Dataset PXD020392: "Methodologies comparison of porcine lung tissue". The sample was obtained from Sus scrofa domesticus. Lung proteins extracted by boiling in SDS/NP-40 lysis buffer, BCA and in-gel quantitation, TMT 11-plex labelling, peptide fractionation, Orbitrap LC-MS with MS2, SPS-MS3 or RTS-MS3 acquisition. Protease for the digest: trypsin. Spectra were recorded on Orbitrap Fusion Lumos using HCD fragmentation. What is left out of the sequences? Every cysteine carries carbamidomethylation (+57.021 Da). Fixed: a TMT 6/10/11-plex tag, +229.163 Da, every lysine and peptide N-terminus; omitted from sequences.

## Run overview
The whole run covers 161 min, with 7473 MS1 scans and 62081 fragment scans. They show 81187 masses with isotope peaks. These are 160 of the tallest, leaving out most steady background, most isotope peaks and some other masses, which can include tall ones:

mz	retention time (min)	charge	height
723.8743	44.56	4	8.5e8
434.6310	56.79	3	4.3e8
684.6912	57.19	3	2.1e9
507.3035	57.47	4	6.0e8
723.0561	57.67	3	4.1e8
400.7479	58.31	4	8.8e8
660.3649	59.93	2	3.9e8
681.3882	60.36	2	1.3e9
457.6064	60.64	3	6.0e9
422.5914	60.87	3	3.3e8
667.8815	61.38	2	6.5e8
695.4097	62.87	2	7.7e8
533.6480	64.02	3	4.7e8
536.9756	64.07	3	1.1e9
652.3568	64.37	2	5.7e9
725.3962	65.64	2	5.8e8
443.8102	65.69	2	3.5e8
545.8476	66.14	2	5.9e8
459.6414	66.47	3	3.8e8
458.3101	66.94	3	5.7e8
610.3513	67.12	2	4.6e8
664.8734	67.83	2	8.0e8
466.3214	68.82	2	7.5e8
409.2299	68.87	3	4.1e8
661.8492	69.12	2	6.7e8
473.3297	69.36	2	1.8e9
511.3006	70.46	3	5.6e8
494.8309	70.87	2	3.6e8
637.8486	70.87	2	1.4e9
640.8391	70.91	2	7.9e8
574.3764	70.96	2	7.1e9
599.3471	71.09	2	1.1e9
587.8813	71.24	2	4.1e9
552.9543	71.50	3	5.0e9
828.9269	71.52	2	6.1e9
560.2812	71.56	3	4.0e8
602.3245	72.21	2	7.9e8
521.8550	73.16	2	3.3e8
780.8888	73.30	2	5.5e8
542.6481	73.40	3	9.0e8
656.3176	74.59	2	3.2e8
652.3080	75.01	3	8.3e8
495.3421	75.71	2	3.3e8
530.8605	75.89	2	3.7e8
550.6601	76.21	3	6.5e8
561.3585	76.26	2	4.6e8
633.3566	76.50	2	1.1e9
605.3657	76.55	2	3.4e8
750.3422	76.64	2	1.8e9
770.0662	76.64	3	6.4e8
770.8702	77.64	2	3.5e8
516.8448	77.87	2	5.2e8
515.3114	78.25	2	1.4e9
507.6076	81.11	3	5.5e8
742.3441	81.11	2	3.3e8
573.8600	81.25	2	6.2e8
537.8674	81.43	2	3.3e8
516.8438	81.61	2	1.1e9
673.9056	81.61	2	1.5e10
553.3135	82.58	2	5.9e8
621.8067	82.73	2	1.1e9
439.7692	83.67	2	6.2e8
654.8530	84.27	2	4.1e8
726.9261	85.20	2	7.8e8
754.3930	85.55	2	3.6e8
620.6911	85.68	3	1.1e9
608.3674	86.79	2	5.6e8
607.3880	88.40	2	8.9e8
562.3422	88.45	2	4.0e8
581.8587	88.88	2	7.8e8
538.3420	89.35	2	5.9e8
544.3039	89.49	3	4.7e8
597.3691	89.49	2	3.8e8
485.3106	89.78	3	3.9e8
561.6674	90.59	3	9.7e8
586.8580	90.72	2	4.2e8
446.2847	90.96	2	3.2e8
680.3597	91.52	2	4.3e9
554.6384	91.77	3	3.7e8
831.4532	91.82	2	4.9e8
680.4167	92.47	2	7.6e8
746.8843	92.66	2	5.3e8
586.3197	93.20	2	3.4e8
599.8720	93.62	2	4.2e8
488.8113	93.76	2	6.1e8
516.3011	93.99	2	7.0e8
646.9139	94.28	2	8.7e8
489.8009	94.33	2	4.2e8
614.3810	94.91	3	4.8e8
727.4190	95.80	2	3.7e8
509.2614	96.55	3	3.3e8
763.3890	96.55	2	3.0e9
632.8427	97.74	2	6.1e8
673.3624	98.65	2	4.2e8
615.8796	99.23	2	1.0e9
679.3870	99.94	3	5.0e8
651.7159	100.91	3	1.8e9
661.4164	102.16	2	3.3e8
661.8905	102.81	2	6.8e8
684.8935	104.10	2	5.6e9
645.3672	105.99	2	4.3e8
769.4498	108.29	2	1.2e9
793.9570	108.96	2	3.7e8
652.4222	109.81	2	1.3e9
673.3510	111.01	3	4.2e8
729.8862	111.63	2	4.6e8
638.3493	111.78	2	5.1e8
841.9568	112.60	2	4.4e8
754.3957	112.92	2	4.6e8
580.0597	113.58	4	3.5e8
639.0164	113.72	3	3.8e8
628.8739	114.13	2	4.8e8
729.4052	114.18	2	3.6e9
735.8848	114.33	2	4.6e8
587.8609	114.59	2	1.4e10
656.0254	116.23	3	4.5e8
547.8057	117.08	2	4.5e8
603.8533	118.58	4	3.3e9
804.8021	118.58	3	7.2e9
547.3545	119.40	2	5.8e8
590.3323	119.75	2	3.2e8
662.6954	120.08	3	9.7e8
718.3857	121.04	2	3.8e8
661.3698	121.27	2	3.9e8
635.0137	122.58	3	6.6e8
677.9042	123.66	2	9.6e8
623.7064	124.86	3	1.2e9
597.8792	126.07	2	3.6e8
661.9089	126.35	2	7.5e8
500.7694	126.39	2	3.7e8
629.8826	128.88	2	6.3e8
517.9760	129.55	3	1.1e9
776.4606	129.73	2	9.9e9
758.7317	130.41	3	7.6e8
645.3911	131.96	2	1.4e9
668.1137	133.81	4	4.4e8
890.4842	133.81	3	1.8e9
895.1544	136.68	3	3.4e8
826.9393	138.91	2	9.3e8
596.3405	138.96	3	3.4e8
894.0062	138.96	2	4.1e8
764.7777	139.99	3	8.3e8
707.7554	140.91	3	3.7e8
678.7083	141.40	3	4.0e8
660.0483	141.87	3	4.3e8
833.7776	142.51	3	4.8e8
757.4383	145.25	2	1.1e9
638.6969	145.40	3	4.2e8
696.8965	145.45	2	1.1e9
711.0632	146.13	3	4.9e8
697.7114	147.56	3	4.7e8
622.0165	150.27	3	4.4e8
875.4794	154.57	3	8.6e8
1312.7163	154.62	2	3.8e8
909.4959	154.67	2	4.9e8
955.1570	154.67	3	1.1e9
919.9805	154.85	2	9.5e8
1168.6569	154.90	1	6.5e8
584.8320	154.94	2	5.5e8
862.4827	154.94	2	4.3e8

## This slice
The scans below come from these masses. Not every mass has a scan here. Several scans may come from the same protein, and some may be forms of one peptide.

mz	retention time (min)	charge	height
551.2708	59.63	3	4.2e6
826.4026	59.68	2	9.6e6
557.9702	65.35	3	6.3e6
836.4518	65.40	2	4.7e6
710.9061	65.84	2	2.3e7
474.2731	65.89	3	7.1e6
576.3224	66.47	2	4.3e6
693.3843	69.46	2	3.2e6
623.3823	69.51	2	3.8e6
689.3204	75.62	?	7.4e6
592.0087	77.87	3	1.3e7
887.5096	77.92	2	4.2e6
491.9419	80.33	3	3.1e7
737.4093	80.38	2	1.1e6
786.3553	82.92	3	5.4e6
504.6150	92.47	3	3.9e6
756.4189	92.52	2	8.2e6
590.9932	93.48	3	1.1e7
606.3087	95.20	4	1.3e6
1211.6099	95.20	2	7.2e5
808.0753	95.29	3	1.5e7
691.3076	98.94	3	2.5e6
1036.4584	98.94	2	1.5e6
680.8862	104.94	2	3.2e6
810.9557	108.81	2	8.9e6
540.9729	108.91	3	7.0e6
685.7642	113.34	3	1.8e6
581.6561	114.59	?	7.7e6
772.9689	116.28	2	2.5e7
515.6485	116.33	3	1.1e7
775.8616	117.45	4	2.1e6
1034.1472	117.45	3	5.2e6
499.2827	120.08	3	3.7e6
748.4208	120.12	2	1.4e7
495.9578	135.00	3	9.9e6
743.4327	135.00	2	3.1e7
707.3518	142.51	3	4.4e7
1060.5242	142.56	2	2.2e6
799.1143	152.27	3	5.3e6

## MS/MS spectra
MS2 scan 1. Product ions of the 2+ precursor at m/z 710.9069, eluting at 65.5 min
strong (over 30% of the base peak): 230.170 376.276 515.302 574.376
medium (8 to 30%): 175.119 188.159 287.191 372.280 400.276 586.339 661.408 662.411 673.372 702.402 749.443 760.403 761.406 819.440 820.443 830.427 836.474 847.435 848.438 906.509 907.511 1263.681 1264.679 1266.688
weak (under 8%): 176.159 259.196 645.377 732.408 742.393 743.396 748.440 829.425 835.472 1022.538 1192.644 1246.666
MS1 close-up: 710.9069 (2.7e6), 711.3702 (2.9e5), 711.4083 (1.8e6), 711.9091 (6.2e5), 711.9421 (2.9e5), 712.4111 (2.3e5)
Peak labels: 376.276 is y1 +K, 574.376 is y3 +PT, 661.408 is y4 +S, 748.440 is y5 +S, 835.472 is y6 +S, 906.509 is y7 +A, 287.191 is b1 +G, 400.276 is b2 +L, 515.302 is b3 +D, 586.339 is b4 +A, 673.372 is b5 +S, 760.403 is b6 +S, 847.435 is b7 +S, 742.393 is b6-18, 829.425 is b7-18, 259.196 is a1, 372.280 is a2, 645.377 is a5, 732.408 is a6, 819.440 is a7, 230.170 is tag ion
Top hit: GLDASSSPTK, 0.99

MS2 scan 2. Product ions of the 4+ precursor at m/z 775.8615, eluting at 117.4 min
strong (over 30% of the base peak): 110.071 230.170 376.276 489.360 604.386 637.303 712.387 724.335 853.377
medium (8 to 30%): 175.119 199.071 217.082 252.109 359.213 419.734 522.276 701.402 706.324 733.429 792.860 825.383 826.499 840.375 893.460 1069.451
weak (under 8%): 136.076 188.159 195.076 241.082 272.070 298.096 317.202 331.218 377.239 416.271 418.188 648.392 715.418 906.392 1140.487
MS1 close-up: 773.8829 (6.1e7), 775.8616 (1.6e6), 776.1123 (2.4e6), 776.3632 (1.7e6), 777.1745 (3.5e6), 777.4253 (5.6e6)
Peak labels: 376.276 is y1 +K, 489.360 is y2 +L, 604.386 is y3 +D, 733.429 is y4 +E, 893.460 is y5 +C, 359.213 is b1 +E, 522.276 is b2 +Y, 637.303 is b3 +D, 724.335 is b4 +S, 853.377 is b5 +E, 1069.451 is b7 +TD, 1140.487 is b8 +A, 715.418 is y4-18, 706.324 is b4-18, 331.218 is a1, 825.383 is a5, 199.071 is internal SE-18, 217.082 is internal SE, 252.109 is internal NH, 298.096 is internal HC, 110.071 is immonium H, 136.076 is immonium Y, 230.170 is tag ion
Top hit: EYDSETDASSLNHCLQQCEDLK, 0.99

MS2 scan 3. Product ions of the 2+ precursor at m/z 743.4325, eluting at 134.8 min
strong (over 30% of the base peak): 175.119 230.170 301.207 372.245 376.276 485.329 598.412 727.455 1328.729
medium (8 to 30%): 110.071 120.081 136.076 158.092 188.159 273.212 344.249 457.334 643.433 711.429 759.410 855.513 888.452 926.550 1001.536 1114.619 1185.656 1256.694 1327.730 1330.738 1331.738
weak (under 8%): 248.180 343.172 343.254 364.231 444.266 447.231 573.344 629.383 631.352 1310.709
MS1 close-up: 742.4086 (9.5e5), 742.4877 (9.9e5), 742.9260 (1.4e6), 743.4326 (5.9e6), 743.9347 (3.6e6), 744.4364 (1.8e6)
Peak labels: 175.119 is y1 +R, 447.231 is y4 +SNA, 631.352 is y6 +AL, 759.410 is y7 +Q, 888.452 is y8 +E, 1001.536 is y9 +L, 1114.619 is y10 +L, 1185.656 is y11 +A, 301.207 is b1 +A, 372.245 is b2 +A, 485.329 is b3 +L, 598.412 is b4 +L, 727.455 is b5 +E, 855.513 is b6 +Q, 926.550 is b7 +A, 158.092 is y1-17, 343.172 is y3-17, 273.212 is a1, 344.249 is a2, 457.334 is a3, 230.170 is tag ion
Top hit: AALLEQALSNAR, 0.99

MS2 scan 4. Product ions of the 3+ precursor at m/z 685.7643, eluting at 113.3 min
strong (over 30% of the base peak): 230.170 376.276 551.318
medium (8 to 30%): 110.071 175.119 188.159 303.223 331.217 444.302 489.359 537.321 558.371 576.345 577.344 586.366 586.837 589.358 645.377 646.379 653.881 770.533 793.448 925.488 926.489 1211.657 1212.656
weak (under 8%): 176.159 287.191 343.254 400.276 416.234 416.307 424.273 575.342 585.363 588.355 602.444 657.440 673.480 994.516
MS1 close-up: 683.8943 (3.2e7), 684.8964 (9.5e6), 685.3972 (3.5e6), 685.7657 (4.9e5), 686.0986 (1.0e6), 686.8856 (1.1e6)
Peak labels: 376.276 is y1 +K, 489.359 is y2 +L, 602.444 is y3 +L, 673.480 is y4 +A, 770.533 is y5 +P, 551.318 is b7^2, 586.837 is b8^2 +A, 230.170 is tag ion
Top hit: KGGSSPEALPALLK, 0.99

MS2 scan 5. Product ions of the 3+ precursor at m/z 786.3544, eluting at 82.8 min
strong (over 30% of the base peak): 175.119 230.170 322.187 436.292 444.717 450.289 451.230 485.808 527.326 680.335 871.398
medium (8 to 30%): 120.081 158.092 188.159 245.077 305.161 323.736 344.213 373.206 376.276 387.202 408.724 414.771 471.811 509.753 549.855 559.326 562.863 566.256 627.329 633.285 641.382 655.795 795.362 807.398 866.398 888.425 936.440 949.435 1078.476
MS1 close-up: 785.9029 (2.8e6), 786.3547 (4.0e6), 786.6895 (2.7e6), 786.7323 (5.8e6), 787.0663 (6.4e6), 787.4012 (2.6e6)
Peak labels: 175.119 is y1 +R, 322.187 is y2 +F, 451.230 is y3 +E, 566.256 is y4 +D, 807.398 is y6 +QL, 936.440 is y7 +E, 387.202 is b4^2, 888.425 is b5 +D, 444.717 is b5^2, 158.092 is y1-17, 305.161 is y2-17, 627.329 is b3-17, 871.398 is b5-17, 120.081 is immonium F, 230.170 is tag ion
Top hit: EREEDASSCQEQLDEFR, 0.99

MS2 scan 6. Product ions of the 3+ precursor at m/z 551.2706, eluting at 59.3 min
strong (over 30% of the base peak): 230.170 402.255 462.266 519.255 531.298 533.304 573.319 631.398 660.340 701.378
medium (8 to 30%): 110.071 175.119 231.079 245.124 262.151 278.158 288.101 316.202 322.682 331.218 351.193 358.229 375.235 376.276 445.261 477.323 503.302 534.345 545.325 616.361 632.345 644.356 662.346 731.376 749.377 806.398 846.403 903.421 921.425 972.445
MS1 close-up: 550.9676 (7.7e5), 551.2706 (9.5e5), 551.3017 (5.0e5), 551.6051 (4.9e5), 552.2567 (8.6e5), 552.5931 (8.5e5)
Peak labels: 175.119 is y1 +R, 262.151 is y2 +S, 375.235 is y3 +L, 462.266 is y4 +S, 533.304 is y5 +A, 662.346 is y6 +E, 749.377 is y7 +S, 806.398 is y8 +G, 921.425 is y9 +N[Deamidated], 331.218 is b1 +T, 402.255 is b2 +A, 531.298 is b3 +E, 660.340 is b4 +E, 731.376 is b5 +A, 846.403 is b6 +N[Deamidated], 903.421 is b7 +G, 245.124 is y2-17, 972.445 is b8-18, 503.302 is a3, 632.345 is a4, 230.170 is tag ion
Top hit: TAEEAN[Deamidated]GSEASLSR, 0.99

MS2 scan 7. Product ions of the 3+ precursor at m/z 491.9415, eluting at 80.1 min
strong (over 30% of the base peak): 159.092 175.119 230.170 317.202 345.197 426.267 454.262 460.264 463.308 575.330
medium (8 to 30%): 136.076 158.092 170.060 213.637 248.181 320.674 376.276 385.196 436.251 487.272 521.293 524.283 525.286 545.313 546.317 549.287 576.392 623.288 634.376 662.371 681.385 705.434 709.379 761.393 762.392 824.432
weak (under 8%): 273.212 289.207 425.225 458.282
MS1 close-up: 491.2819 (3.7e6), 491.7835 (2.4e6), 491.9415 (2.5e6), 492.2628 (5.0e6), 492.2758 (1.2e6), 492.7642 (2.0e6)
Peak labels: 376.276 is y1 +K, 463.308 is y2 +S, 576.392 is y3 +L, 705.434 is y4 +E, 317.202 is b1 +S, 454.262 is b2 +H, 320.674 is b3^2 +W, 385.196 is b4^2 +E, 436.251 is b2-18, 289.207 is a1, 426.267 is a2, 159.092 is immonium W, 230.170 is tag ion
Top hit: SHWEELSK, 0.99

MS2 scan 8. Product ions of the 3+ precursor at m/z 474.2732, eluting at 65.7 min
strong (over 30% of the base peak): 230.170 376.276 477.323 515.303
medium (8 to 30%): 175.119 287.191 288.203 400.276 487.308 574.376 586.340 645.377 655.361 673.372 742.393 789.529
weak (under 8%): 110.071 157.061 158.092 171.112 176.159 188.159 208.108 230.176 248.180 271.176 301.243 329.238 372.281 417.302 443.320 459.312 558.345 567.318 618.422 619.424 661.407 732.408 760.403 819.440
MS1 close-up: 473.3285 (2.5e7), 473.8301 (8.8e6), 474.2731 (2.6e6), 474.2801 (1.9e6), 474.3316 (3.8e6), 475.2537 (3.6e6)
The same neutral mass as scan 1, at another charge and at about the same time. Recurring here: scan 1's b2, b3, b4, b5, b6, y1, y3 and y4.
Peak labels: 376.276 is y1 +K, 477.323 is y2 +T, 574.376 is y3 +P, 661.407 is y4 +S, 287.191 is b1 +G, 400.276 is b2 +L, 515.303 is b3 +D, 586.340 is b4 +A, 673.372 is b5 +S, 760.403 is b6 +S, 459.312 is y2-18, 655.361 is b5-18, 742.393 is b6-18, 372.281 is a2, 487.308 is a3, 558.345 is a4, 645.377 is a5, 732.408 is a6, 230.170 is tag ion
Top hit: GLDASSSPTK, 0.99

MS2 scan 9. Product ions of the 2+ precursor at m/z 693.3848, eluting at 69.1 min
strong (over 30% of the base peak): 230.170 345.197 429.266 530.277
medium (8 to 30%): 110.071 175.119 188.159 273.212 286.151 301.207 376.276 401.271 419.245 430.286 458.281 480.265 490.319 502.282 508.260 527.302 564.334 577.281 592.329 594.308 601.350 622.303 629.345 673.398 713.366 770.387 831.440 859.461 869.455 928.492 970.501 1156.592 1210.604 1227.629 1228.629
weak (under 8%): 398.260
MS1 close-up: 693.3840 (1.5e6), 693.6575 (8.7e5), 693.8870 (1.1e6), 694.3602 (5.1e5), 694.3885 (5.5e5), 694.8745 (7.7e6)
Peak labels: 175.119 is y1 +R, 673.398 is y6, 859.461 is y8 +GE, 530.277 is y10^2 +AE, 398.260 is b2 +PA, 527.302 is b3 +E, 713.366 is b5 +GE, 770.387 is b6 +G, 869.455 is b7 +V, 970.501 is b8 +T, 286.151 is y2-17, 230.170 is tag ion
Top hit: PAEGEGVTLQR, 0.90; alternatively DLPPEDNK, 0.05

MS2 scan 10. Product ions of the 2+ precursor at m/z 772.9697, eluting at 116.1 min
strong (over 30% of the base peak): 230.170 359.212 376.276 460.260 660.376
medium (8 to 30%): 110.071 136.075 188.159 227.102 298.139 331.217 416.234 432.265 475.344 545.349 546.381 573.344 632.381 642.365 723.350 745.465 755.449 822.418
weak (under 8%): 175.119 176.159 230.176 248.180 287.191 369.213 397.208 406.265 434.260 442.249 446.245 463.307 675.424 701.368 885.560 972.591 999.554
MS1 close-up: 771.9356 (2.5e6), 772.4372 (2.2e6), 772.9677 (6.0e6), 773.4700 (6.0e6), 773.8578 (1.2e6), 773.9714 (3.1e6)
Peak labels: 376.276 is y1 +K, 475.344 is y2 +V, 546.381 is y3 +A, 675.424 is y4 +E, 885.560 is y6 +LP, 972.591 is y7 +S, 359.212 is b1 +E, 460.260 is b2 +T, 573.344 is b3 +I, 660.376 is b4 +S, 999.554 is b7 +LPE, 442.249 is b2-18, 642.365 is b4-18, 755.449 is b5-18, 331.217 is a1, 432.265 is a2, 545.349 is a3, 632.381 is a4, 227.102 is internal PE, 298.139 is internal PEA, 397.208 is internal PEAV, 230.170 is tag ion
Top hit: ETISLPEAVK, 0.99

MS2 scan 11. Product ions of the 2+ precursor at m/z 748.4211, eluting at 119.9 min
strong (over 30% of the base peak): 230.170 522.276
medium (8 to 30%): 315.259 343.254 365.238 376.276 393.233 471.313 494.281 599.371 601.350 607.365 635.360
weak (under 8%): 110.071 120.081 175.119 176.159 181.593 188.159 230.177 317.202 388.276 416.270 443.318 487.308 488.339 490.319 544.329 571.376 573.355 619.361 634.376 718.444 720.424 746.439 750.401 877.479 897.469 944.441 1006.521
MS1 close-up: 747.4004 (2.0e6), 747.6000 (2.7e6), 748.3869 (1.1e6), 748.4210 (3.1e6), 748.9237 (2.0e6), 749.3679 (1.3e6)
Peak labels: 376.276 is y1 +K, 490.319 is y2 +N, 619.361 is y3 +E, 750.401 is y4 +M, 897.469 is y5 +F, 343.254 is b1 +L, 471.313 is b2 +Q, 599.371 is b3 +Q, 746.439 is b4 +F, 877.479 is b5 +M, 1006.521 is b6 +E, 601.350 is y3-18, 315.259 is a1, 443.318 is a2, 571.376 is a3, 718.444 is a4, 120.081 is immonium F, 230.170 is tag ion
Top hit: LQQFMENK, 0.99

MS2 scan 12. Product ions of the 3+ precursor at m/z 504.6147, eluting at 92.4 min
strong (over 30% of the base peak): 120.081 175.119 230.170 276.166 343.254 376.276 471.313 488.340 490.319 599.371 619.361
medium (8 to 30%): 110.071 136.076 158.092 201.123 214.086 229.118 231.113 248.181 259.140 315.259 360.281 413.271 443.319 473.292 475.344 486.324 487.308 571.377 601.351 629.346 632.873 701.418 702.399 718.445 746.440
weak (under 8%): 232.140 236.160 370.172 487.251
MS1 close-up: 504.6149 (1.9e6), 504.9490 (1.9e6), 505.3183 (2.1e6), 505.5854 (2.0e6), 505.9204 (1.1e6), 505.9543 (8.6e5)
Against scan 11, the neutral mass is about 15.99 Da heavier. Shared peaks include that scan's b1, b2, b3, b4, y1, y2 and y3.
Peak labels: 376.276 is y1 +K, 490.319 is y2 +N, 619.361 is y3 +E, 343.254 is b1 +L, 471.313 is b2 +Q, 599.371 is b3 +Q, 746.440 is b4 +F, 473.292 is y2-17, 601.351 is y3-18, 702.399 is y4-64, 315.259 is a1, 443.319 is a2, 571.377 is a3, 718.445 is a4, 120.081 is immonium F, 230.170 is tag ion
Top hit: LQQFM[Oxidation]ENK, 0.99

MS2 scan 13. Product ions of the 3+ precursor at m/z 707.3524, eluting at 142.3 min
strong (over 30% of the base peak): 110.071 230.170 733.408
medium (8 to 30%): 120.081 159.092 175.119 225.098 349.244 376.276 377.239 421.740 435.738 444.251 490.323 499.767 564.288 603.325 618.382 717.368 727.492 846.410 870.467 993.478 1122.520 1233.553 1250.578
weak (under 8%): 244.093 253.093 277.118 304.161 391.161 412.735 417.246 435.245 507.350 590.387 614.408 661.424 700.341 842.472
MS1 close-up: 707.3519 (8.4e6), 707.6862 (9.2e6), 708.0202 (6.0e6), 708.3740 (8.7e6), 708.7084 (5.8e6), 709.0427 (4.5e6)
Peak labels: 175.119 is y1 +R, 304.161 is y2 +E, 417.246 is y3 +L, 603.325 is y4 +W, 717.368 is y5 +N, 846.410 is y6 +E, 993.478 is y7 +F, 1122.520 is y8 +E, 1250.578 is y9 +Q, 377.239 is b1 +F, 490.323 is b2 +L, 618.382 is b3 +Q, 733.408 is b4 +D, 870.467 is b5 +H, 435.738 is b5^2, 499.767 is b6^2 +Q, 564.288 is b7^2 +E, 700.341 is y5-17, 1233.553 is y9-17, 349.244 is a1, 590.387 is a3, 842.472 is a5, 225.098 is internal DH-28, 244.093 is internal QD, 253.093 is internal DH, 277.118 is internal EF, 391.161 is internal FEN, 110.071 is immonium H, 120.081 is immonium F, 159.092 is immonium W, 230.170 is tag ion
Top hit: FLQDHQEFENWLER, 0.99

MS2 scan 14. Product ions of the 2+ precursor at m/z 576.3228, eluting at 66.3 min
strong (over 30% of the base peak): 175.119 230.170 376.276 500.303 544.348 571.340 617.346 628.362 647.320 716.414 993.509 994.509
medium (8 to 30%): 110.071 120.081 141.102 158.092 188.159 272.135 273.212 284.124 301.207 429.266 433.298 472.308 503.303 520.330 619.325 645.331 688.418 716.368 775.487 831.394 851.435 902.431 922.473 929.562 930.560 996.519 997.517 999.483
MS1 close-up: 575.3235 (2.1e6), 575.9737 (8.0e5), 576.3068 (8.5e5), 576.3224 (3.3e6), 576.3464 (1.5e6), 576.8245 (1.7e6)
Peak labels: 175.119 is y1 +R, 851.435 is y7, 301.207 is b1 +A, 503.303 is b3 +TT, 617.346 is b4 +N, 716.414 is b5 +V, 158.092 is y1-17, 272.135 is y2-17, 273.212 is a1, 688.418 is a5, 120.081 is immonium F, 230.170 is tag ion
Top hit: ATTNVFNR, 0.99

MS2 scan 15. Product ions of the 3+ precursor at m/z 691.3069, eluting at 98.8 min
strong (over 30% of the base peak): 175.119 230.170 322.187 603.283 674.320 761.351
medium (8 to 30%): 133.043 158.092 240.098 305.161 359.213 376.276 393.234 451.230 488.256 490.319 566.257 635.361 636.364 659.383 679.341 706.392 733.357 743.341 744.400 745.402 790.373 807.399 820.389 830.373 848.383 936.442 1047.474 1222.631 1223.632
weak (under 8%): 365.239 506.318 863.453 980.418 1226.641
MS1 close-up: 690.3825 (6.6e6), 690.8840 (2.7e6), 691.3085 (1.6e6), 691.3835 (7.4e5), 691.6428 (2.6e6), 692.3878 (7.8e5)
Against scan 5, the neutral mass is about 285.14 Da lighter. The peaks in common include that scan's y1, y2, y3, y4, y6 and y7. Shifted by that mass: scan 5's b5 to 603.283 (b3 here).
Peak labels: 175.119 is y1 +R, 322.187 is y2 +F, 451.230 is y3 +E, 566.257 is y4 +D, 679.341 is y5 +L, 807.399 is y6 +Q, 936.442 is y7 +E, 359.213 is b1 +E, 488.256 is b2 +E, 603.283 is b3 +D, 674.320 is b4 +A, 761.351 is b5 +S, 848.383 is b6 +S, 158.092 is y1-17, 305.161 is y2-17, 790.373 is y6-17, 1047.474 is y8-17, 743.341 is b5-18, 830.373 is b6-18, 733.357 is a5, 820.389 is a6, 133.043 is immonium C(cam), 230.170 is tag ion
Top hit: EEDASSCQEQLDEFR, 0.99

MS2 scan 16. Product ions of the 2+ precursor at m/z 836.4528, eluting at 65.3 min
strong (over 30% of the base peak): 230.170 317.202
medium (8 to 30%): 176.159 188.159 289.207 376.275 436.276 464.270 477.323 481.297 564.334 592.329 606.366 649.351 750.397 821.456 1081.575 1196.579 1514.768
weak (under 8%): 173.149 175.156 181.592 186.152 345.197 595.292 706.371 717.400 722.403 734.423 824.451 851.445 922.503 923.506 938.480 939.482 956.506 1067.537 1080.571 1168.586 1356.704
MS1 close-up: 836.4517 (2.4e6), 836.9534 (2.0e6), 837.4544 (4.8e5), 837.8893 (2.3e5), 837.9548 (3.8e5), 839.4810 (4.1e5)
Peak labels: 376.275 is y1 +K, 477.323 is y2 +T, 606.366 is y3 +E, 734.423 is y4 +Q, 821.456 is y5 +S, 922.503 is y6 +T, 1080.571 is y8 +GT, 317.202 is b1 +S, 464.270 is b2 +F, 592.329 is b3 +Q, 649.351 is b4 +G, 750.397 is b5 +T, 851.445 is b6 +T, 938.480 is b7 +S, 717.400 is y4-17, 289.207 is a1, 436.276 is a2, 564.334 is a3, 722.403 is a5, 230.170 is tag ion, 923.506 is y6 M+1, 939.482 is b7 M+1
Top hit: SFQGTTSQETK, 0.99

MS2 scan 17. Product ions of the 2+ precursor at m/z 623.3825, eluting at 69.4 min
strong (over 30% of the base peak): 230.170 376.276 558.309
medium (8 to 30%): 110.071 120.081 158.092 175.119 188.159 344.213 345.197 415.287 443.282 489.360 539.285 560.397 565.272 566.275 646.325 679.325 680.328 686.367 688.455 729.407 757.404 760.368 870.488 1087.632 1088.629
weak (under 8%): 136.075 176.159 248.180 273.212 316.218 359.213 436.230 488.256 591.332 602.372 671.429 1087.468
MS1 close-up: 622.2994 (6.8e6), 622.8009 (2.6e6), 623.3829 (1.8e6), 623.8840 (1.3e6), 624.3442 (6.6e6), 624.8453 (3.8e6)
Peak labels: 376.276 is y1 +K, 489.360 is y2 +I, 560.397 is y3 +A, 688.455 is y4 +Q, 344.213 is b1 +N, 443.282 is b2 +V, 558.309 is b3 +D, 686.367 is b4 +Q, 757.404 is b5 +A, 870.488 is b6 +I, 671.429 is y4-17, 316.218 is a1, 415.287 is a2, 729.407 is a5, 230.170 is tag ion
Top hit: NVDQAIK, 0.99

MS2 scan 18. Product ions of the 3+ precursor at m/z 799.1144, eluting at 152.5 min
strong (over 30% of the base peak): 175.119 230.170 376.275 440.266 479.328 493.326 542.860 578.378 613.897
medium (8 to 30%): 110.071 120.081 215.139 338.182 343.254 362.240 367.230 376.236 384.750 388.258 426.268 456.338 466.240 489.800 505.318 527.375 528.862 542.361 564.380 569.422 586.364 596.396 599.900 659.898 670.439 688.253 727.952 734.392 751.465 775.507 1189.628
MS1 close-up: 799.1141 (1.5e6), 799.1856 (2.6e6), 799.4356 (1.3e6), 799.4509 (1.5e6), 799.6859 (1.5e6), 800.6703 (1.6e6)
Peak labels: 175.119 is y1 +R, 734.392 is y6, 1189.628 is y11, 343.254 is b1 +I, 456.338 is b2 +I, 527.375 is b3 +A, 751.465 is b5 +SH, 376.236 is b5^2, 440.266 is b6^2 +Q, 489.800 is b7^2 +V, 596.396 is b4-18, 367.230 is b5-18^2, 110.071 is immonium H, 120.081 is immonium F, 230.170 is tag ion
Top hit: IIASHQVLDGGIIDIFNGQR, 0.90

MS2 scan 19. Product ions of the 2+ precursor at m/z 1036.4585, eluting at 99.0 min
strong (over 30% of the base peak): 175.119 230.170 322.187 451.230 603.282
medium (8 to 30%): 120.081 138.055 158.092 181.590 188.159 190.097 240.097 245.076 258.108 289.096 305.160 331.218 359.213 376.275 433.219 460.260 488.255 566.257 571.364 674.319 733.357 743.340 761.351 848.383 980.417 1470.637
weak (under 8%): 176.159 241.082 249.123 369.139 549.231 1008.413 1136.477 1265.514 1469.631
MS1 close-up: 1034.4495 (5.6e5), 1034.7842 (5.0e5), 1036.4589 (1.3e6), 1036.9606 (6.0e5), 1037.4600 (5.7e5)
The same neutral mass as scan 15, at another charge and at about the same time. Shared peaks include that scan's b3, b4, b5, b6, y1, y2, y3 and y4.
Peak labels: 175.119 is y1 +R, 322.187 is y2 +F, 451.230 is y3 +E, 566.257 is y4 +D, 1469.631 is y12, 359.213 is b1 +E, 488.255 is b2 +E, 603.282 is b3 +D, 674.319 is b4 +A, 761.351 is b5 +S, 848.383 is b6 +S, 1008.413 is b7 +C, 1136.477 is b8 +Q, 1265.514 is b9 +E, 158.092 is y1-17, 305.160 is y2-17, 433.219 is y3-18, 549.231 is y4-17, 743.340 is b5-18, 331.218 is a1, 460.260 is a2, 733.357 is a5, 980.417 is a7, 240.097 is internal QE-18, 245.076 is internal ED, 258.108 is internal QE, 289.096 is internal CQ, 120.081 is immonium F, 230.170 is tag ion, 1470.637 is y12 M+1
Top hit: EEDASSCQEQLDEFR, 0.99

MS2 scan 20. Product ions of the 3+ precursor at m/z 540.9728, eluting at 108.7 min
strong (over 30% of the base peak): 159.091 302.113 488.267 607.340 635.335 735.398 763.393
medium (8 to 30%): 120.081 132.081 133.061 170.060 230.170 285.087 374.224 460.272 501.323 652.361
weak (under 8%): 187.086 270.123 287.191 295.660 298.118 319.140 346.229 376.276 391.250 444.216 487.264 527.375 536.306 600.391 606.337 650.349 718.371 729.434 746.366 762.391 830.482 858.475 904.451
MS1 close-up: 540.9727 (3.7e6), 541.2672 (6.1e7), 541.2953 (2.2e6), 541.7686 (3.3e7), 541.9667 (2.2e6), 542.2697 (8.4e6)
Peak labels: 376.276 is y1 +K, 536.306 is y2 +C, 650.349 is y3 +N, 287.191 is b1 +G, 501.323 is b3 +TL, 600.391 is b4 +V, 729.434 is b5 +E, 858.475 is b6 +E, 830.482 is a6, 230.170 is tag ion
Top hit: GTLVEEINCK, 0.90

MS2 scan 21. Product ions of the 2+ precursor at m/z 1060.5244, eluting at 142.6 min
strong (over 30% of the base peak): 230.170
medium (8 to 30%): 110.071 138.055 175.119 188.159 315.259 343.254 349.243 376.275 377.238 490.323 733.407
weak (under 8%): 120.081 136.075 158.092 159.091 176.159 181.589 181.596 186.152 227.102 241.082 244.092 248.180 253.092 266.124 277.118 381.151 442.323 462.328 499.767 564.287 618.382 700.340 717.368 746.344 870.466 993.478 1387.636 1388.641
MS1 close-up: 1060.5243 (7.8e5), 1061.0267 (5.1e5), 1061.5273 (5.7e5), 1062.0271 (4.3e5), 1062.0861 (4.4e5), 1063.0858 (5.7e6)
Same neutral mass as scan 13, in a different charge state and at about the same time. Shared peaks include scan 13's b2, b3, b4, b5, b7^2, y1, y5 and y7.
Peak labels: 175.119 is y1 +R, 717.368 is y5, 993.478 is y7 +FE, 1387.636 is y10 +HQE, 377.238 is b1 +F, 490.323 is b2 +L, 618.382 is b3 +Q, 733.407 is b4 +D, 870.466 is b5 +H, 564.287 is b7^2 +QE, 158.092 is y1-17, 700.340 is y5-17, 349.243 is a1, 462.328 is a2, 381.151 is internal QDH, 110.071 is immonium H, 120.081 is immonium F, 159.091 is immonium W, 230.170 is tag ion, 1388.641 is y10 M+1
Top hit: FLQDHQEFENWLER, 0.99

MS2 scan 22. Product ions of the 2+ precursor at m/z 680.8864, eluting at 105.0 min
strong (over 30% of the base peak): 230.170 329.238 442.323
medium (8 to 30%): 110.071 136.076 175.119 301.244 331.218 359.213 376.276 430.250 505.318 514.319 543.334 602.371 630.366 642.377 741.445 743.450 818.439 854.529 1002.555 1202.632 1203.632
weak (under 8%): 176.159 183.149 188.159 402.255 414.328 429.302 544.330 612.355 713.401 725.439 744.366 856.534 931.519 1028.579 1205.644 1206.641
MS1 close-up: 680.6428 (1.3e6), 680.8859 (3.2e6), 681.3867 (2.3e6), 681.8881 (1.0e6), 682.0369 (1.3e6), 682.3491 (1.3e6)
Peak labels: 175.119 is y1 +R, 818.439 is y7, 931.519 is y8 +I, 1002.555 is y9 +A, 359.213 is b1 +E, 430.250 is b2 +A, 543.334 is b3 +I, 630.366 is b4 +S, 743.450 is b5 +L, 856.534 is b6 +L, 612.355 is b4-18, 725.439 is b5-18, 331.218 is a1, 402.255 is a2, 602.371 is a4, 230.170 is tag ion
Top hit: EAISLLNSER, 0.99

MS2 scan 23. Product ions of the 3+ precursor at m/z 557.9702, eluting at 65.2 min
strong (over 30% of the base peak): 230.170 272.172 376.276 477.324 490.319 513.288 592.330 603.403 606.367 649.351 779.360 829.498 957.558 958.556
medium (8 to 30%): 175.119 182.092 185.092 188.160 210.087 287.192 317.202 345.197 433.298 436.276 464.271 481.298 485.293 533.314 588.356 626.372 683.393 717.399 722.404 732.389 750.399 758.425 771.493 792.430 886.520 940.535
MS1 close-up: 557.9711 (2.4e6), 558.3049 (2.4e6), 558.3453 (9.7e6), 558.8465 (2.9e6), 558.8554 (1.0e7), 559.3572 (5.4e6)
The same neutral mass as scan 16, in a different charge state and at about the same time. The peaks in common include scan 16's b1, b2, b3, b4, b5, y1, y2 and y3.
Peak labels: 376.276 is y1 +K, 477.324 is y2 +T, 606.367 is y3 +E, 317.202 is b1 +S, 464.271 is b2 +F, 592.330 is b3 +Q, 649.351 is b4 +G, 750.399 is b5 +T, 588.356 is y3-18, 717.399 is y4-17, 732.389 is b5-18, 436.276 is a2, 722.404 is a5, 230.170 is tag ion
Top hit: SFQGTTSQETK, 0.99
Another precursor seems to contribute: GPELGGK (2+), giving 433.298 is y2, 490.319 is y3, 513.288 is b3, 603.403 is y4, 626.372 is b4, 683.393 is b5, 829.498 is y6

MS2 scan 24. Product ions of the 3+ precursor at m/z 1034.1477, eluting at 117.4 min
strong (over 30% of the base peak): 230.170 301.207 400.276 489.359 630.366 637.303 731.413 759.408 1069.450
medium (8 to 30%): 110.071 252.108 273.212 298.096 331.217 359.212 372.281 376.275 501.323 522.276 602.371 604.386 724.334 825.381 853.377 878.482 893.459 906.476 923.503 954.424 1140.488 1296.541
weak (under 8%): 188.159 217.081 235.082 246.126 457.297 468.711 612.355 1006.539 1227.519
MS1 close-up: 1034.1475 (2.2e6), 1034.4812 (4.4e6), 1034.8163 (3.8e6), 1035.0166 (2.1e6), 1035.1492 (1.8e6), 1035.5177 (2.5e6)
Same neutral mass as scan 2, at another charge and at about the same time. The peaks in common include scan 2's b4, b5, b7, b8, y1, y2, y3 and y5.
Peak labels: 376.275 is y1 +K, 489.359 is y2 +L, 604.386 is y3 +D, 893.459 is y5 +CE, 359.212 is b1 +E, 522.276 is b2 +Y, 637.303 is b3 +D, 724.334 is b4 +S, 853.377 is b5 +E, 954.424 is b6 +T, 1069.450 is b7 +D, 1140.488 is b8 +A, 1227.519 is b9 +S, 1296.541 is b10-18, 331.217 is a1, 825.381 is a5, 110.071 is immonium H, 230.170 is tag ion
Top hit: EYDSETDASSLNHCLQQCEDLK, 0.99

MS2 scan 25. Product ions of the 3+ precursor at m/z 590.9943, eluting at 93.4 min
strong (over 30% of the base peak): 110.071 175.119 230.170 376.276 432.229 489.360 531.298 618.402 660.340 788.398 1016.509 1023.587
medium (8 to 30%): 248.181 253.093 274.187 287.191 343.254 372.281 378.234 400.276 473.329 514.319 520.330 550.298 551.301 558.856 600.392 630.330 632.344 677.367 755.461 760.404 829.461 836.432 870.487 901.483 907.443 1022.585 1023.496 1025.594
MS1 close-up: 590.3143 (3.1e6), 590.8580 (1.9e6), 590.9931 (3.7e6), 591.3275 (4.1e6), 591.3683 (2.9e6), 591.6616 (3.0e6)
Peak labels: 376.276 is y1 +K, 489.360 is y2 +I, 618.402 is y3 +E, 755.461 is y4 +H, 378.234 is y4^2, 870.487 is y5 +D, 432.229 is b2 +SD, 531.298 is b3 +V, 660.340 is b4 +E, 788.398 is b5 +Q, 901.483 is b6 +L, 1016.509 is b7 +D, 600.392 is y3-18, 632.344 is a4, 760.404 is a5, 253.093 is internal DH, 110.071 is immonium H, 230.170 is tag ion
Top hit: SDVEQLDHEIK, 0.99

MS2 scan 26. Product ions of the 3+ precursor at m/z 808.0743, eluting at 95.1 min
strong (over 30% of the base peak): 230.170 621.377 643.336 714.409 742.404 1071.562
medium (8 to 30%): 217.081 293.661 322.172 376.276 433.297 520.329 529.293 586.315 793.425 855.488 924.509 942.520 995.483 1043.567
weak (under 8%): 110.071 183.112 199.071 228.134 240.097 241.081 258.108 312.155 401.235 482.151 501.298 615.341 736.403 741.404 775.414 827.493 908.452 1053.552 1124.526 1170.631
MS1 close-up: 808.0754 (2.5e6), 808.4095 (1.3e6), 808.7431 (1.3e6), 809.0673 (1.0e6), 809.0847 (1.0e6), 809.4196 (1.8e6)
Peak labels: 376.276 is y1 +K, 433.297 is y2 +G, 520.329 is y3 +S, 621.377 is y4 +T, 736.403 is y5 +D, 793.425 is y6 +G, 908.452 is y7 +D, 995.483 is y8 +S, 1124.526 is y9 +E, 401.235 is b2 +GN, 529.293 is b3 +Q, 586.315 is b4 +G, 643.336 is b5 +G, 742.404 is b6 +V, 855.488 is b7 +I, 942.520 is b8 +S, 1071.562 is b9 +E, 1170.631 is b10 +V, 775.414 is y6-18, 924.509 is b8-18, 1053.552 is b9-18, 501.298 is a3, 615.341 is a5, 714.409 is a6, 827.493 is a7, 1043.567 is a9, 199.071 is internal SE-18, 217.081 is internal SE, 228.134 is internal VQ, 240.097 is internal QE-18, 258.108 is internal QE, 230.170 is tag ion
Top hit: GNQGGVISEVQESDGDTSGK, 0.99

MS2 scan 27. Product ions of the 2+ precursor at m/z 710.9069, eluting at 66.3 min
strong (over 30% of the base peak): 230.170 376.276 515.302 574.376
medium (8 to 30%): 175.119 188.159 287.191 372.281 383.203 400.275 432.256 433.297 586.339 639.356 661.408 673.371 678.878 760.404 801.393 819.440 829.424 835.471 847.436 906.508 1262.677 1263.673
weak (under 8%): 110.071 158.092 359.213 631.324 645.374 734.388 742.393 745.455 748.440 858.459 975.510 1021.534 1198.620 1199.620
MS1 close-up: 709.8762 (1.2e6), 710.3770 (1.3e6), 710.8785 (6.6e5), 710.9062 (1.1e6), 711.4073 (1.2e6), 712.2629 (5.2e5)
Same precursor as scan 1. Recurring here: that scan's b6, b7, y1, y3, y4, y5, y6 and y7.
Peak labels: 376.276 is y1 +K, 574.376 is y3 +PT, 661.408 is y4 +S, 748.440 is y5 +S, 835.471 is y6 +S, 906.508 is y7 +A, 1021.534 is y8 +D, 287.191 is b1 +G, 400.275 is b2 +L, 515.302 is b3 +D, 586.339 is b4 +A, 673.371 is b5 +S, 760.404 is b6 +S, 847.436 is b7 +S, 742.393 is b6-18, 829.424 is b7-18, 372.281 is a2, 645.374 is a5, 819.440 is a7, 230.170 is tag ion
Top hit: GLDASSSPTK, 0.99

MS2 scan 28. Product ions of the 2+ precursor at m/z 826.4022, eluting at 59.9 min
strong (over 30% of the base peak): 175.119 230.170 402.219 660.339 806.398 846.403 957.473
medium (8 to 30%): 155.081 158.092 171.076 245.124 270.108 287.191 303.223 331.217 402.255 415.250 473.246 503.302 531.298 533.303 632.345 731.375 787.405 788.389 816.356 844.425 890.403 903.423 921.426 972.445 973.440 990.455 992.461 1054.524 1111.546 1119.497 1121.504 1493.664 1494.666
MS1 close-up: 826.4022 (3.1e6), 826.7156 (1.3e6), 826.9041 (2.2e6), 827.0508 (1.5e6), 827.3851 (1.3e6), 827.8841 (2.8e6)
The same neutral mass as scan 6, in a different charge state. Recurring here: scan 6's b4, b5, b6, b7, y1, y5, y8 and y9.
Peak labels: 175.119 is y1 +R, 533.303 is y5, 806.398 is y8 +GSE, 921.426 is y9 +N[Deamidated], 992.461 is y10 +A, 1121.504 is y11 +E, 331.217 is b1 +T, 402.255 is b2 +A, 531.298 is b3 +E, 660.339 is b4 +E, 731.375 is b5 +A, 846.403 is b6 +N[Deamidated], 903.423 is b7 +G, 990.455 is b8 +S, 1119.497 is b9 +E, 158.092 is y1-17, 245.124 is y2-17, 788.389 is y8-18, 972.445 is b8-18, 303.223 is a1, 503.302 is a3, 632.345 is a4, 230.170 is tag ion, 973.440 is b8-18 M+1
Top hit: TAEEAN[Deamidated]GSEASLSR, 0.99

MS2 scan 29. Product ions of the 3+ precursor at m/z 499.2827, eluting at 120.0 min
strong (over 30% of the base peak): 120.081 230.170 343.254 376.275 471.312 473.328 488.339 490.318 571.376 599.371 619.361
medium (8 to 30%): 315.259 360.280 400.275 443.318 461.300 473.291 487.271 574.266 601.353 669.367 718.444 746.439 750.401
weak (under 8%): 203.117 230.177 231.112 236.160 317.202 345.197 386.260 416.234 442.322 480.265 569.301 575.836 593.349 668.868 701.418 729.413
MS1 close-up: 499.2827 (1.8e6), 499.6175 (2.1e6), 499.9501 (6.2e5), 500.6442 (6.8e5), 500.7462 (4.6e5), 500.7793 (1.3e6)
Same neutral mass as scan 11, in a different charge state and at about the same time. Recurring here: that scan's b1, b2, b3, b4, y1, y2, y3 and y4.
Peak labels: 376.275 is y1 +K, 490.318 is y2 +N, 619.361 is y3 +E, 750.401 is y4 +M, 343.254 is b1 +L, 471.312 is b2 +Q, 599.371 is b3 +Q, 746.439 is b4 +F, 473.291 is y2-17, 601.353 is y3-18, 729.413 is b4-17, 315.259 is a1, 443.318 is a2, 571.376 is a3, 718.444 is a4, 120.081 is immonium F, 230.170 is tag ion
Top hit: LQQFMENK, 0.99

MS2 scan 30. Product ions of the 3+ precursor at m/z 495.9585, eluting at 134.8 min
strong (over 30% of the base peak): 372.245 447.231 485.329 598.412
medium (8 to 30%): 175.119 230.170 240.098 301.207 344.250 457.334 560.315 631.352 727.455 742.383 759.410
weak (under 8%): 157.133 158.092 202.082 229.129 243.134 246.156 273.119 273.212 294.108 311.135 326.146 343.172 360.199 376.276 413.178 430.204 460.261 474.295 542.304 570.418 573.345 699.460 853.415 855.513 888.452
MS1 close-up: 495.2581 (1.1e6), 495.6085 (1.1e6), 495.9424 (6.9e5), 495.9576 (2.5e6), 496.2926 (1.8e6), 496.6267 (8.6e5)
The same neutral mass as scan 3, in a different charge state and at about the same time. Shared peaks include that scan's b4, b5, b6, y1, y4, y6, y7 and y8.
Peak labels: 175.119 is y1 +R, 246.156 is y2 +A, 360.199 is y3 +N, 447.231 is y4 +S, 560.315 is y5 +L, 631.352 is y6 +A, 759.410 is y7 +Q, 888.452 is y8 +E, 301.207 is b1 +A, 372.245 is b2 +A, 485.329 is b3 +L, 598.412 is b4 +L, 727.455 is b5 +E, 855.513 is b6 +Q, 158.092 is y1-17, 229.129 is y2-17, 343.172 is y3-17, 430.204 is y4-17, 542.304 is y5-18, 742.383 is y7-17, 273.212 is a1, 344.250 is a2, 457.334 is a3, 570.418 is a4, 699.460 is a5, 202.082 is internal SN, 243.134 is internal LE, 273.119 is internal SNA, 230.170 is tag ion
Top hit: AALLEQALSNAR, 0.99

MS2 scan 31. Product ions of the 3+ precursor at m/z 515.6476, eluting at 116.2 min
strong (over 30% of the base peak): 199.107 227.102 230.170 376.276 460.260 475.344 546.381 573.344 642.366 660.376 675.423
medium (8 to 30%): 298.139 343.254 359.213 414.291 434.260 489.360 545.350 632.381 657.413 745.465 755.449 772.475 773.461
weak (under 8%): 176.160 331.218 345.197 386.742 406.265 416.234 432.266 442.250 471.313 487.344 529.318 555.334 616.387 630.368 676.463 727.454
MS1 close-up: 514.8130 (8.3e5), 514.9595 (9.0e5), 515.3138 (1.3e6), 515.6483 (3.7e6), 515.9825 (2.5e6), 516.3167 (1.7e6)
Same neutral mass as scan 10, at another charge and at about the same time. The peaks in common include that scan's b1, b2, b3, b4, y1, y2, y3 and y4.
Peak labels: 376.276 is y1 +K, 475.344 is y2 +V, 546.381 is y3 +A, 675.423 is y4 +E, 772.475 is y5 +P, 386.742 is y5^2, 359.213 is b1 +E, 460.260 is b2 +T, 573.344 is b3 +I, 660.376 is b4 +S, 773.461 is b5 +L, 657.413 is y4-18, 442.250 is b2-18, 555.334 is b3-18, 642.366 is b4-18, 755.449 is b5-18, 331.218 is a1, 432.266 is a2, 545.350 is a3, 632.381 is a4, 745.465 is a5, 199.107 is internal PE-28, 227.102 is internal PE, 298.139 is internal PEA, 230.170 is tag ion
Top hit: ETISLPEAVK, 0.99

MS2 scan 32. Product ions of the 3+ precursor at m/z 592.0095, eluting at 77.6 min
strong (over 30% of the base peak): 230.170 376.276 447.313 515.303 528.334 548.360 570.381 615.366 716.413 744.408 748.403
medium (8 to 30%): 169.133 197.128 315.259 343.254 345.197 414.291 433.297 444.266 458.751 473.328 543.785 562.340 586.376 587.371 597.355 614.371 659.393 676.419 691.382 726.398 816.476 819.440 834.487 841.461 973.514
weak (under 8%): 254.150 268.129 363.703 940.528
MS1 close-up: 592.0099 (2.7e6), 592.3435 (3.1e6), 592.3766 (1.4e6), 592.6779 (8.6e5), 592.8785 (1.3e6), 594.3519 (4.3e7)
Peak labels: 376.276 is y1 +K, 447.313 is y2 +A, 548.360 is y3 +T, 676.419 is y4 +Q, 834.487 is y6 +GT, 343.254 is b1 +L, 414.291 is b2 +A, 528.334 is b3 +N, 615.366 is b4 +S, 744.408 is b5 +E, 841.461 is b6 +P, 940.528 is b7 +V, 659.393 is y4-17, 816.476 is y6-18, 597.355 is b4-18, 726.398 is b5-18, 315.259 is a1, 587.371 is a4, 716.413 is a5, 169.133 is internal PV-28, 197.128 is internal PV, 254.150 is internal PVG, 230.170 is tag ion
Top hit: LANSEPVGTQTAK, 0.99

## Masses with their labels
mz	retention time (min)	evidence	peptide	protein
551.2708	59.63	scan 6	TAEEAN[Deamidated]GSEASLSR	Microtubule-actin cross-linking factor 1 (A0A4X1VQE4)
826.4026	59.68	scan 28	TAEEAN[Deamidated]GSEASLSR	Microtubule-actin cross-linking factor 1 (A0A4X1VQE4)
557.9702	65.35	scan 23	SFQGTTSQETK	Microtubule-actin cross-linking factor 1 (A0A4X1VQE4)
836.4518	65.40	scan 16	SFQGTTSQETK	Microtubule-actin cross-linking factor 1 (A0A4X1VQE4)
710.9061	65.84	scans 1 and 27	GLDASSSPTK	Microtubule-actin cross-linking factor 1 (A0A4X1VQE4)
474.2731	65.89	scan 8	GLDASSSPTK	Microtubule-actin cross-linking factor 1 (A0A4X1VQE4)
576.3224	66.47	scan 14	ATTNVFNR	Microtubule-actin cross-linking factor 1 (A0A4X1VQE4)
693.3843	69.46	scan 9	PAEGEGVTLQR	-
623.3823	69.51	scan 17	NVDQAIK	Microtubule-actin cross-linking factor 1 (A0A4X1VQE4)
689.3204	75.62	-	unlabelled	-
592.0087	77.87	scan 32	LANSEPVGTQTAK	Microtubule-actin cross-linking factor 1 (A0A4X1VQE4)
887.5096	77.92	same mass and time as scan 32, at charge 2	LANSEPVGTQTAK	Microtubule-actin cross-linking factor 1 (A0A4X1VQE4)
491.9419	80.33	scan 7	SHWEELSK	Microtubule-actin cross-linking factor 1 (A0A4X1VQE4)
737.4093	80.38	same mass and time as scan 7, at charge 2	SHWEELSK	Microtubule-actin cross-linking factor 1 (A0A4X1VQE4)
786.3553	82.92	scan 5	EREEDASSCQEQLDEFR	Microtubule-actin cross-linking factor 1 (A0A4X1VQE4)
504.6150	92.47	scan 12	LQQFM[Oxidation]ENK	Microtubule-actin cross-linking factor 1 (A0A4X1VQE4)
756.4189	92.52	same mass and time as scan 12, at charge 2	LQQFM[Oxidation]ENK	Microtubule-actin cross-linking factor 1 (A0A4X1VQE4)
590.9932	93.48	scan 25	SDVEQLDHEIK	Microtubule-actin cross-linking factor 1 (A0A4X1VQE4)
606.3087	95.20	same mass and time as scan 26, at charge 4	GNQGGVISEVQESDGDTSGK	Microtubule-actin cross-linking factor 1 (A0A4X1VQE4)
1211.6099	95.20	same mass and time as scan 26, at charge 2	GNQGGVISEVQESDGDTSGK	Microtubule-actin cross-linking factor 1 (A0A4X1VQE4)
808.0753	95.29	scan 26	GNQGGVISEVQESDGDTSGK	Microtubule-actin cross-linking factor 1 (A0A4X1VQE4)
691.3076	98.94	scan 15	EEDASSCQEQLDEFR	Microtubule-actin cross-linking factor 1 (A0A4X1VQE4)
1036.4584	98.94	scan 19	EEDASSCQEQLDEFR	Microtubule-actin cross-linking factor 1 (A0A4X1VQE4)
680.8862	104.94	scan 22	EAISLLNSER	Microtubule-actin cross-linking factor 1 (A0A4X1VQE4)
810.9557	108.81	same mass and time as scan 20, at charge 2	GTLVEEINCK	Microtubule-actin cross-linking factor 1 (A0A4X1VQE4)
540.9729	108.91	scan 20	GTLVEEINCK	Microtubule-actin cross-linking factor 1 (A0A4X1VQE4)
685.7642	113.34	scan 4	KGGSSPEALPALLK	Microtubule-actin cross-linking factor 1 (A0A4X1VQE4)
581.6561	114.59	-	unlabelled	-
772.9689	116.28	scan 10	ETISLPEAVK	Microtubule-actin cross-linking factor 1 (A0A4X1VQE4)
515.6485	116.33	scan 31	ETISLPEAVK	Microtubule-actin cross-linking factor 1 (A0A4X1VQE4)
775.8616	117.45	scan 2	EYDSETDASSLNHCLQQCEDLK	Microtubule-actin cross-linking factor 1 (A0A4X1VQE4)
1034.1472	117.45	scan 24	EYDSETDASSLNHCLQQCEDLK	Microtubule-actin cross-linking factor 1 (A0A4X1VQE4)
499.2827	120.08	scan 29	LQQFMENK	Microtubule-actin cross-linking factor 1 (A0A4X1VQE4)
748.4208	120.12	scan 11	LQQFMENK	Microtubule-actin cross-linking factor 1 (A0A4X1VQE4)
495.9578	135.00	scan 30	AALLEQALSNAR	Microtubule-actin cross-linking factor 1 (A0A4X1VQE4)
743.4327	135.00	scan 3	AALLEQALSNAR	Microtubule-actin cross-linking factor 1 (A0A4X1VQE4)
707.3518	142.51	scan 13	FLQDHQEFENWLER	Microtubule-actin cross-linking factor 1 (A0A4X1VQE4)
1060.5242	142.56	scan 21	FLQDHQEFENWLER	Microtubule-actin cross-linking factor 1 (A0A4X1VQE4)
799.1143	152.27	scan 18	IIASHQVLDGGIIDIFNGQR	Microtubule-actin cross-linking factor 1 (A0A4X1VQE4)

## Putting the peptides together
- Scans 1, 2, 3, 4, 5, 6, 7, 8, 10, 11, 12, 13, 14, 15, 16, 17, 18, 19, 20, 21, 22, 23, 24, 25, 26, 27, 28, 29, 30, 31 and 32: 20 peptides of Microtubule-actin cross-linking factor 1 (A0A4X1VQE4). These scans cover residues 2207-2220, 2500-2509, 2667-2686, 2884-2903, 3081-3091, 3275-3282, 3431-3452, 3797-3810, 3820-3833, 4143-4150, 4227-4243, 4290-4299, 4400-4409, 4646-4656, 4797-4804, 5386-5398, 5464-5475, 5528-5534 and 5781-5790 of its 7450 residues.